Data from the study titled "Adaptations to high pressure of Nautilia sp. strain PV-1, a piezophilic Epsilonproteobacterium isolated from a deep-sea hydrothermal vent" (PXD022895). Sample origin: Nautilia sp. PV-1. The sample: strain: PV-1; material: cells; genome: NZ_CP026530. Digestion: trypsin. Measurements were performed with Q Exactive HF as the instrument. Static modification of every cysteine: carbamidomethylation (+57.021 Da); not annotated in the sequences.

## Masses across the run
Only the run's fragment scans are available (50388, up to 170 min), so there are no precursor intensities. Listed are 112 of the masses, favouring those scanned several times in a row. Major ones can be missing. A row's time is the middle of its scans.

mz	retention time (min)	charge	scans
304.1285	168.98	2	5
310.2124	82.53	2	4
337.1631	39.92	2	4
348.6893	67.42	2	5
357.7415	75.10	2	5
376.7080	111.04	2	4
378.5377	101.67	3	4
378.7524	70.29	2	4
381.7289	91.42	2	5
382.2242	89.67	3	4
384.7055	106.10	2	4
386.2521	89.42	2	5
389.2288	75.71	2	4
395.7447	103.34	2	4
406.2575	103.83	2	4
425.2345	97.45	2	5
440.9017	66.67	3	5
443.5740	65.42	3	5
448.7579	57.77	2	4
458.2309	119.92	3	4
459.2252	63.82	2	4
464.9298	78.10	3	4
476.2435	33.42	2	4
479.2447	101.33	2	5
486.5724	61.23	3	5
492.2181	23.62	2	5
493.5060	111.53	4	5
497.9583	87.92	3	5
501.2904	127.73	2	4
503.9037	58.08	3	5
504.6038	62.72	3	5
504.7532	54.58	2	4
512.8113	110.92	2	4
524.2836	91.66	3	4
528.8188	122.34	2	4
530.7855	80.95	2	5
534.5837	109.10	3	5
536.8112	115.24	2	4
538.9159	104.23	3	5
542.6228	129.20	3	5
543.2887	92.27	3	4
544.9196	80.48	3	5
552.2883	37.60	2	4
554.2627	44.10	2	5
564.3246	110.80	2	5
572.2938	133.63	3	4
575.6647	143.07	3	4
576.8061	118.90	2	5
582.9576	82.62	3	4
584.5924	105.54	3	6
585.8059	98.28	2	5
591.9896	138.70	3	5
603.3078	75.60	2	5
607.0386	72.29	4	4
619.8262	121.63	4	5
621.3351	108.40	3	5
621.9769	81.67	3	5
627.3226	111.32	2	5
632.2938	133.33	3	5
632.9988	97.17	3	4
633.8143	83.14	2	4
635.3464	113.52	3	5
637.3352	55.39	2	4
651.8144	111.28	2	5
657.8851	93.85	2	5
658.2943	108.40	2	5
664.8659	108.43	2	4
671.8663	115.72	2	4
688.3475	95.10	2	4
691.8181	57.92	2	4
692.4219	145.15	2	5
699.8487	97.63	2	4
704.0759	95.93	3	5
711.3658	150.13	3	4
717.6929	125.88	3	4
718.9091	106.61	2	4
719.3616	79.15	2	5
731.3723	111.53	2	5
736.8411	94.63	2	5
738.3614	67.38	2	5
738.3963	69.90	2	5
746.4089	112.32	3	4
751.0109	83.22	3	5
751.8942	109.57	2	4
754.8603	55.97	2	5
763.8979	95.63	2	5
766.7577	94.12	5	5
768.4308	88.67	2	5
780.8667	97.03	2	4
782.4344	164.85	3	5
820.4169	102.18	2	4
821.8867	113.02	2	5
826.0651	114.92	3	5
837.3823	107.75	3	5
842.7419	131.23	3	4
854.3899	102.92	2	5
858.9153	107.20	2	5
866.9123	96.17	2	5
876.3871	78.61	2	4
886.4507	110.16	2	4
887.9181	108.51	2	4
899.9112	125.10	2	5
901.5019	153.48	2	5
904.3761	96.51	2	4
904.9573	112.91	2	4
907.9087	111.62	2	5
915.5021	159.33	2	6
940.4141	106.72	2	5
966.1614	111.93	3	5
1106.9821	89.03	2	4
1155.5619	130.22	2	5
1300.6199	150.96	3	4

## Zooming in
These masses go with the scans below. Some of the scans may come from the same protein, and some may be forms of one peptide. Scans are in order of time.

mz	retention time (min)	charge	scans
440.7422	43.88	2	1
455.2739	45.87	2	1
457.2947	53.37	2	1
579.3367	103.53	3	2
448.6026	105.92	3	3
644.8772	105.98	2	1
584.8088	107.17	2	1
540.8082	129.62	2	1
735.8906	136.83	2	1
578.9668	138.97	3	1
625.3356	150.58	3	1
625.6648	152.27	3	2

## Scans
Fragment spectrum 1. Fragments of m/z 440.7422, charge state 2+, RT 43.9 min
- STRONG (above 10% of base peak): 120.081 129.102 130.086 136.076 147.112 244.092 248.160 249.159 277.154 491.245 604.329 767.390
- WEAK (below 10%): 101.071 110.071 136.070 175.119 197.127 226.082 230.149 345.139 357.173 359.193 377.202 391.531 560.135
Peptide call: IYINETK - 99%
Peaks accounted for:
129.102 → y1-H2O
130.086 → y1-NH3
136.076 → imm Y
147.112 → y1
226.082 → NE-H2O internal
230.149 → y2-H2O
244.092 → NE internal
248.160 → y2
249.159 → a2
277.154 → b2
345.139 → NET internal
357.173 → INE internal
359.193 → y3-H2O
377.202 → y3
491.245 → y4
604.329 → y5
767.390 → y6

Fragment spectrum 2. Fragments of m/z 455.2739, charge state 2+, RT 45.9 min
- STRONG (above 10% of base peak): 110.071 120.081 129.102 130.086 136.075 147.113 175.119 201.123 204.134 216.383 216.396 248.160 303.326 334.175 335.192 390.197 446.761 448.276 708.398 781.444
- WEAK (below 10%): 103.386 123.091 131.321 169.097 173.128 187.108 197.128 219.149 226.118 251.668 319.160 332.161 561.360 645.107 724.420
Peptide call: KGYLLSTK - 99%
Peaks accounted for:
129.102 → y1-H2O
130.086 → y1-NH3
136.075 → imm Y
147.113 → y1
169.097 → b2-NH3
173.128 → LS-CO internal
201.123 → LS internal
248.160 → y2
332.161 → b3-NH3
334.175 → GYL internal
335.192 → y3
446.761 → precursor-NH3 2+
448.276 → y4
561.360 → y5
724.420 → y6
781.444 → y7

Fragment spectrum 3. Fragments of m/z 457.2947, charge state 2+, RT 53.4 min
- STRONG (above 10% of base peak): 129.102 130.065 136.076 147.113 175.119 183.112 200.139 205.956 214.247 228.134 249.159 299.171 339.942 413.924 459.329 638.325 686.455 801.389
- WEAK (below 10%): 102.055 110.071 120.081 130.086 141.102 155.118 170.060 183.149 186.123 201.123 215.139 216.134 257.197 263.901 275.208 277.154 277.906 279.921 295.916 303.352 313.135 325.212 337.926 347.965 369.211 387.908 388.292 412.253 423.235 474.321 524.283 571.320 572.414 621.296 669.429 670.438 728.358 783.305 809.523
Peptide call: NINIALKK - 95%
Peaks accounted for:
129.102 → y1-H2O
130.086 → y1-NH3
147.113 → y1
200.139 → a2
228.134 → b2
257.197 → y2-H2O
275.208 → y2
299.171 → NIA internal
388.292 → y3
412.253 → INIA internal
459.329 → y4
572.414 → y5
669.429 → y6-NH3
686.455 → y6

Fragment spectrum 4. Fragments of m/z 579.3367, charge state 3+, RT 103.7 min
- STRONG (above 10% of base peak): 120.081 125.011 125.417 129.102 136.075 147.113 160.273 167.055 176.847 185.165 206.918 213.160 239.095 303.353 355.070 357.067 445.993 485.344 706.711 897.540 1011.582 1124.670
Peptide call: VIGGGEVLNPISDPIKK - 90%
Peaks accounted for:
129.102 → y1-H2O
147.113 → y1
185.165 → a2
213.160 → b2
485.344 → y4
897.540 → y8
1011.582 → y9
1124.670 → y10

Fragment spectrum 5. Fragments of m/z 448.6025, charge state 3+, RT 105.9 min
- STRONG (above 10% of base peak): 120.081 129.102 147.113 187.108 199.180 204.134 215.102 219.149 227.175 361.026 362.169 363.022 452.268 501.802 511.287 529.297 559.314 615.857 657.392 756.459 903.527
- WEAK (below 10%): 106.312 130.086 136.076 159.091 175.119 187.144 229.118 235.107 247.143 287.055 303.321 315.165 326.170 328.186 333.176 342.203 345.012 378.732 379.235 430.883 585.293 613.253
Peptide call: LIDVFVKPVEGK - 99%
Peaks accounted for:
120.081 → imm F
129.102 → y1-H2O
130.086 → y1-NH3
147.113 → y1
187.108 → y2-NH3
199.180 → a2
204.134 → y2
215.102 → DV internal
219.149 → VF-CO internal
227.175 → b2
229.118 → ID internal
247.143 → VF internal
315.165 → y3-H2O
326.170 → PVE internal
328.186 → IDV internal
333.176 → y3
342.203 → b3
362.169 → DVF internal
378.732 → y7 2+
452.268 → y8 2+
501.802 → y9 2+
511.287 → y5-H2O
529.297 → y5
559.314 → y10 2+
615.857 → y11 2+
657.392 → y6
756.459 → y7
903.527 → y8

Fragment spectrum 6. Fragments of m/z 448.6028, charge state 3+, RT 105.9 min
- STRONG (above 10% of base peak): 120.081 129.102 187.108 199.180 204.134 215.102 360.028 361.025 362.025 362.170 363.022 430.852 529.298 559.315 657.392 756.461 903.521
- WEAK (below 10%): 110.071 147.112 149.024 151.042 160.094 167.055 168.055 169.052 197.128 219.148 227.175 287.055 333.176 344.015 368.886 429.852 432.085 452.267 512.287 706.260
The same precursor as scan 5 and at about the same time. Shared peaks include scan 5's y2, y3, y5, y6, y7, y8, y8 2+ and y10 2+.
Peptide call: LIDVFVKPVEGK - 99%
Peaks accounted for:
120.081 → imm F
129.102 → y1-H2O
147.112 → y1
187.108 → y2-NH3
197.128 → PV internal
199.180 → a2
204.134 → y2
215.102 → DV internal
227.175 → b2
333.176 → y3
362.170 → DVF internal
452.267 → y8 2+
529.298 → y5
559.315 → y10 2+
657.392 → y6
756.461 → y7
903.521 → y8

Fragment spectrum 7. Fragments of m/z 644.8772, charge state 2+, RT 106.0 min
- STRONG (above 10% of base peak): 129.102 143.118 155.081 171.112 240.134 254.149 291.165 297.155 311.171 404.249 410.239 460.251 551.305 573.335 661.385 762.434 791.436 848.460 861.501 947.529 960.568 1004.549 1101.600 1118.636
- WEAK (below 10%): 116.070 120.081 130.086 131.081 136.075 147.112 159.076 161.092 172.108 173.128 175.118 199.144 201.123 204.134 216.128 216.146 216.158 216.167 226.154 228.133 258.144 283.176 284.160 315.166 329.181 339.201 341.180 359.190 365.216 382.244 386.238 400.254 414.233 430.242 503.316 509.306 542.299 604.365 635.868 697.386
Peptide call: GIGTVVTGTVLSGK - 99%
Peaks accounted for:
129.102 → y1-H2O
130.086 → y1-NH3
131.081 → GT-CO internal
143.118 → a2
147.112 → y1
159.076 → GT internal
171.112 → b2
173.128 → TV-CO internal
199.144 → VV internal
201.123 → TV internal
204.134 → y2
228.133 → b3
240.134 → GTV-H2O internal
258.144 → GTV internal
291.165 → y3
311.171 → b4-H2O
329.181 → b4
359.190 → VTGT internal
386.238 → y4-H2O
404.249 → y4
410.239 → b5-H2O
503.316 → y5
509.306 → b6-H2O
551.305 → y12-NH3 2+
604.365 → y6
635.868 → precursor-H2O 2+
661.385 → y7
762.434 → y8
861.501 → y9
960.568 → y10
1118.636 → y12

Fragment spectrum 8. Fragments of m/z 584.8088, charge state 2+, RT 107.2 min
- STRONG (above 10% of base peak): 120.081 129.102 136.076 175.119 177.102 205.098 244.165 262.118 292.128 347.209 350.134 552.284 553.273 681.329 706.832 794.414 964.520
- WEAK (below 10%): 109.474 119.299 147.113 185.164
Peptide call: GFGLLQSYQR - 99%
Peaks accounted for:
120.081 → imm F
136.076 → imm Y
175.119 → y1
177.102 → a2
205.098 → b2
262.118 → b3
292.128 → YQ internal
553.273 → y4
681.329 → y5
794.414 → y6
964.520 → y8

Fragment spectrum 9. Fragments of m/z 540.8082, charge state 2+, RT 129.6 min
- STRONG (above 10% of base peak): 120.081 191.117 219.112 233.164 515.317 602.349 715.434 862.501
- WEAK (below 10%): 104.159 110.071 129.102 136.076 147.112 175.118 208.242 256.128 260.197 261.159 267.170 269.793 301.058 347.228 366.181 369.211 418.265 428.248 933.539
Peptide call: FAFLSPASLK - 99%
Peaks accounted for:
120.081 → imm F
129.102 → y1-H2O
147.112 → y1
191.117 → a2
219.112 → b2
233.164 → FL-CO internal
256.128 → SPA internal
260.197 → y2
261.159 → FL internal
347.228 → y3
366.181 → b3
369.211 → LSPA internal
418.265 → y4
515.317 → y5
602.349 → y6
715.434 → y7
862.501 → y8
933.539 → y9

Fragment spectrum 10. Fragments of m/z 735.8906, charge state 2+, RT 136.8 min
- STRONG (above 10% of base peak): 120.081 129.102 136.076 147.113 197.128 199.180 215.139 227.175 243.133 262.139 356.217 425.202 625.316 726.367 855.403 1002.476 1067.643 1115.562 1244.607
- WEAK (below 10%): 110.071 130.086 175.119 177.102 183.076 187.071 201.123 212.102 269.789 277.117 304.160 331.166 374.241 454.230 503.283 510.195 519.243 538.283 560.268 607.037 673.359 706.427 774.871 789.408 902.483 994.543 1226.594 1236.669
Peptide call: LLEIFETSIYDK - 99%
Peaks accounted for:
120.081 → imm F
129.102 → y1-H2O
130.086 → y1-NH3
136.076 → imm Y
147.113 → y1
199.180 → a2
201.123 → SI internal
215.139 → LE-CO internal
227.175 → b2
243.133 → LE internal
262.139 → y2
277.117 → FE internal
356.217 → b3
425.202 → y3
503.283 → LEIF internal
519.243 → EIFE internal
538.283 → y4
625.316 → y5
726.367 → y6
855.403 → y7
1002.476 → y8
1115.562 → y9
1226.594 → y10-H2O
1244.607 → y10

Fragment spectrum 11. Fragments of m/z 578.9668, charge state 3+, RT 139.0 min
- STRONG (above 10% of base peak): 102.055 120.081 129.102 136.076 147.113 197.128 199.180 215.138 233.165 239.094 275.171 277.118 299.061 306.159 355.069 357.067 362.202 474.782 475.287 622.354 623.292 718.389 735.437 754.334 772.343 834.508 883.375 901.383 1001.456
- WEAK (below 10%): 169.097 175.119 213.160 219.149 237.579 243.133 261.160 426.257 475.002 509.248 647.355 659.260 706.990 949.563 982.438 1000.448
Peptide call: ELFHNMEVLFISGAK - 99%
Peaks accounted for:
102.055 → a1
120.081 → imm F
129.102 → y1-H2O
147.113 → y1
213.160 → VL internal
215.138 → a2
233.165 → LF-CO internal
243.133 → b2
261.160 → LF internal
275.171 → y3
362.202 → y4
475.287 → y5
509.248 → b4-H2O
622.354 → y6
623.292 → b5-H2O
735.437 → y7
754.334 → b6-H2O
772.343 → b6
834.508 → y8
883.375 → b7-H2O
901.383 → b7
982.438 → b8-H2O
1000.448 → b8
1001.456 → b8 13C

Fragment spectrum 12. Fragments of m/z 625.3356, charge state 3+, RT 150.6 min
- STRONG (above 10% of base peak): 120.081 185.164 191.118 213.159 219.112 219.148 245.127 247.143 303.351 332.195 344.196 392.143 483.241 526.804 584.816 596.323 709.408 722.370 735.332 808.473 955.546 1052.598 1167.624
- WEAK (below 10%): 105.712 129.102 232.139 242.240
Peptide call: AFLVFEDPFVILHNGR - 99%
Peaks accounted for:
120.081 → imm F
185.164 → LV-CO internal
191.118 → a2
213.159 → LV internal
219.112 → b2
219.148 → VF-CO internal
232.139 → y2
245.127 → PF internal
247.143 → VF internal
332.195 → b3
344.196 → PFV internal
392.143 → FED internal
483.241 → y4
526.804 → y9 2+
596.323 → y5
709.408 → y6
722.370 → y12 2+
808.473 → y7
955.546 → y8
1052.598 → y9
1167.624 → y10

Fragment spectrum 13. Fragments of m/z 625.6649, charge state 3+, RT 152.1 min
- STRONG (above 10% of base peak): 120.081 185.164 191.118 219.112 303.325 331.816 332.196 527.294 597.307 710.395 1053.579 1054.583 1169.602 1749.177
Against scan 12, the neutral mass is about 0.99 Da heavier. The peaks in common include that scan's b2 and b3. Shifted by that mass, divided by the ion's charge: that scan's y5 to 597.307, y6 to 710.395, y9 to 1053.579, y9 2+ to 527.294.
Peptide call: AFLVFEDPFVILHN(deam)GR - 80%
Peaks accounted for:
120.081 → imm F
191.118 → a2
219.112 → b2
332.196 → b3
527.294 → y9 2+
597.307 → y5
710.395 → y6
1053.579 → y9
1054.583 → y9 13C

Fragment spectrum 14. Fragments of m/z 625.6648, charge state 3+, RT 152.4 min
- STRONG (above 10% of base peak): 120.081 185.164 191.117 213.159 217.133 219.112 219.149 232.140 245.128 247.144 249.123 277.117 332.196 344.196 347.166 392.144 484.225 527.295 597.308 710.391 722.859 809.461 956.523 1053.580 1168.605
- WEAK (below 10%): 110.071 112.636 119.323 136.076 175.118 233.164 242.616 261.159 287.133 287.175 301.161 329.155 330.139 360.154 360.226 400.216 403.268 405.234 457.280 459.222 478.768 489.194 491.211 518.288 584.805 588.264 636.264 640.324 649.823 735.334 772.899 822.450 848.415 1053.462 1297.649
Against scan 12, the neutral mass is about 0.99 Da heavier. The peaks in common include scan 12's b2, b3 and y2. Shifted by that mass: scan 12's y4 to 484.225, y5 to 597.308, y6 to 710.391, y7 to 809.461, y8 to 956.523.
Peptide call: AFLVFEDPFVILHN(deam)GR - 99%
Peaks accounted for:
110.071 → imm H
120.081 → imm F
175.118 → y1
185.164 → LV-CO internal
191.117 → a2
213.159 → LV internal
217.133 → PF-CO internal
219.112 → b2
219.149 → VF-CO internal
232.140 → y2
233.164 → FL-CO internal
242.616 → y4 2+
245.128 → PF internal
247.144 → VF internal
249.123 → FE-CO internal
261.159 → FL internal
277.117 → FE internal
329.155 → y3-H2O
330.139 → y3-NH3
332.196 → b3
344.196 → PFV internal
347.166 → y3
360.154 → DPF internal
360.226 → FLV internal
392.144 → FED internal
405.234 → y7 2+
457.280 → PFVI internal
459.222 → DPFV internal
478.768 → y8 2+
484.225 → y4
489.194 → FEDP internal
491.211 → VFED internal
527.295 → y9 2+
584.805 → y10 2+
597.308 → y5
640.324 → y11-H2O 2+
710.391 → y6
722.859 → y12 2+
809.461 → y7
956.523 → y8
1053.580 → y9
1168.605 → y10
1297.649 → y11

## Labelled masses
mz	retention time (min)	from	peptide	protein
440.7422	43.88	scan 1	IYINETK	selB
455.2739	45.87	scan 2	KGYLLSTK	selB
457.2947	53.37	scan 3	NINIALKK	selB
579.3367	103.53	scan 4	VIGGGEVLNPISDPIKK	selB
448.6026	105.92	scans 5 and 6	LIDVFVKPVEGK	selB
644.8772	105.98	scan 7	GIGTVVTGTVLSGK	selB
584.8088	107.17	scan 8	GFGLLQSYQR	selB
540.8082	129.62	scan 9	FAFLSPASLK	selB
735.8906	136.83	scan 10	LLEIFETSIYDK	selB
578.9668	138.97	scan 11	ELFHNMEVLFISGAK	selB
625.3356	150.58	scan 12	AFLVFEDPFVILHNGR	selB
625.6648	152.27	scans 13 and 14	AFLVFEDPFVILHN(deam)GR	selB

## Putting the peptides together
- Scans 1, 2, 3, 4, 5, 6, 7, 8, 9, 10, 11, 12 and 14: 11 peptides of Selenocysteine-specific elongation factor (selB, B9L5T0, Nautilia profundicola). These scans cover residues 143-154, 190-203, 210-216, 253-260, 268-294, 320-352, 381-390, 439-448 and 551-558 of its 609 residues. Scan 13 may belong here too.